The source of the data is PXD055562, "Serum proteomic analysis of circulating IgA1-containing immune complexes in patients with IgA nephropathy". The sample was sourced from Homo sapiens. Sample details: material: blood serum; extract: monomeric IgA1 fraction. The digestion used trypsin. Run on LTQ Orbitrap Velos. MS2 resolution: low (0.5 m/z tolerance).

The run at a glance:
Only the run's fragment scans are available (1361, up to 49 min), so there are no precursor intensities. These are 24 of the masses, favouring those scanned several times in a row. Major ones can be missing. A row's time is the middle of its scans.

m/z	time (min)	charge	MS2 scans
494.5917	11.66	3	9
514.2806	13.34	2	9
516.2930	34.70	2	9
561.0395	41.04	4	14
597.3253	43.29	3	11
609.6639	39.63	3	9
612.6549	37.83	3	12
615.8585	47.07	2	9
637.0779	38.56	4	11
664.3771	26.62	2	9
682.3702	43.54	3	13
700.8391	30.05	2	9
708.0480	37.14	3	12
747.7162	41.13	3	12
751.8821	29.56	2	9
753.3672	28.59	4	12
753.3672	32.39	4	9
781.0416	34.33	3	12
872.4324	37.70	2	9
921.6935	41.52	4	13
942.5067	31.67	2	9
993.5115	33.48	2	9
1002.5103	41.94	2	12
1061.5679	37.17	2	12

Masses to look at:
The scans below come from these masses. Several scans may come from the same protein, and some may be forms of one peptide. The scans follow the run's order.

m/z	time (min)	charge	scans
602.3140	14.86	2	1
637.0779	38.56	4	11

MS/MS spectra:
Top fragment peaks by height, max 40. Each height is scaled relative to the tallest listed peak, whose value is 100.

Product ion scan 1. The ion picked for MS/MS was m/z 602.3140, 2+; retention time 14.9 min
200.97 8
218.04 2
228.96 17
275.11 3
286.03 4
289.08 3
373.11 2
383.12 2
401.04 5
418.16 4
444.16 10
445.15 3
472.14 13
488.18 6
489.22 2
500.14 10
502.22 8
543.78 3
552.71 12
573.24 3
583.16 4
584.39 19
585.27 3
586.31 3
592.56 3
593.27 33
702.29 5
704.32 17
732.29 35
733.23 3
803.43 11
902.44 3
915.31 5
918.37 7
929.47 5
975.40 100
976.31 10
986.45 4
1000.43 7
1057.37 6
Proposed sequence: MPGESLSRAGAK
Estimated confidence: 90%
Fragment annotation:
- y2 +AK, 218.04
- y3 +G, 275.11
- y9, 918.37
- y10 +G, 975.40
- y10++, 488.18
- b2 +MP, 228.96
- b3 +G, 286.03
- b9, 929.47
- b10 +G, 986.45
- b11 +A, 1057.37
- prec-H2O++, 593.27
- y10 isotope, 976.31

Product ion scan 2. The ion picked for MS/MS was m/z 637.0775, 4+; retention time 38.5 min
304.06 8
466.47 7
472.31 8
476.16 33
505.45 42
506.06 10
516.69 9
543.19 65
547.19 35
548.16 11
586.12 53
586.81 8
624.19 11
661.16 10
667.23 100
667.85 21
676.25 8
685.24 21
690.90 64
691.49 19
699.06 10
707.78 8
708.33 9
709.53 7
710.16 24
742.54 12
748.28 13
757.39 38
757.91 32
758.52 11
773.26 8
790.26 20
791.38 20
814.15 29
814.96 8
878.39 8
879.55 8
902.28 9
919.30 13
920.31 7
Proposed sequence: no confident match

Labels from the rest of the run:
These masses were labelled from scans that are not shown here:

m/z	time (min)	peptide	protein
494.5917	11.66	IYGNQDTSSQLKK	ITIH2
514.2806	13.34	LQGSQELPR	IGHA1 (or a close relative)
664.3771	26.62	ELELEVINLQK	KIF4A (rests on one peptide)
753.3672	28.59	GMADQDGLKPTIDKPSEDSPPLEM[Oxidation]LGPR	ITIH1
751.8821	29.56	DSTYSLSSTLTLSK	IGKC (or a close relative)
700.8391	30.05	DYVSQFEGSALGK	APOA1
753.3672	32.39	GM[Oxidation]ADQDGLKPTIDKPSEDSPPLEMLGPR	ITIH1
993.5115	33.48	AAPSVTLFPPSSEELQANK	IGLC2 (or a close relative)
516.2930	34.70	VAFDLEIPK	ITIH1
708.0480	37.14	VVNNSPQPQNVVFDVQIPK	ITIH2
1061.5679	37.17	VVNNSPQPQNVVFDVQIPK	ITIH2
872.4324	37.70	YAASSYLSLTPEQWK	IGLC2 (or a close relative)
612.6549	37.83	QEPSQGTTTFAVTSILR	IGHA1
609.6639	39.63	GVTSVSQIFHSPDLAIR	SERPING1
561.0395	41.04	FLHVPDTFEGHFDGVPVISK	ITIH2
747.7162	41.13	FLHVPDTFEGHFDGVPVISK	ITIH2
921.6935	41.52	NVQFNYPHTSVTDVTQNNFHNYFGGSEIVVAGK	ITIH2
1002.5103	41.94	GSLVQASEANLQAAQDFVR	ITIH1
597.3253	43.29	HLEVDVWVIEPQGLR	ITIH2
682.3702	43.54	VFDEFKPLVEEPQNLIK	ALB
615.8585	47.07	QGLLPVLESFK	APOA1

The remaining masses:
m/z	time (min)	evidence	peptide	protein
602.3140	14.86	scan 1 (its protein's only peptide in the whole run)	MPGESLSRAGAK	OLIG3 (rests on one peptide)
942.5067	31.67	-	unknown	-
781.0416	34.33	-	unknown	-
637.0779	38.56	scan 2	unknown	-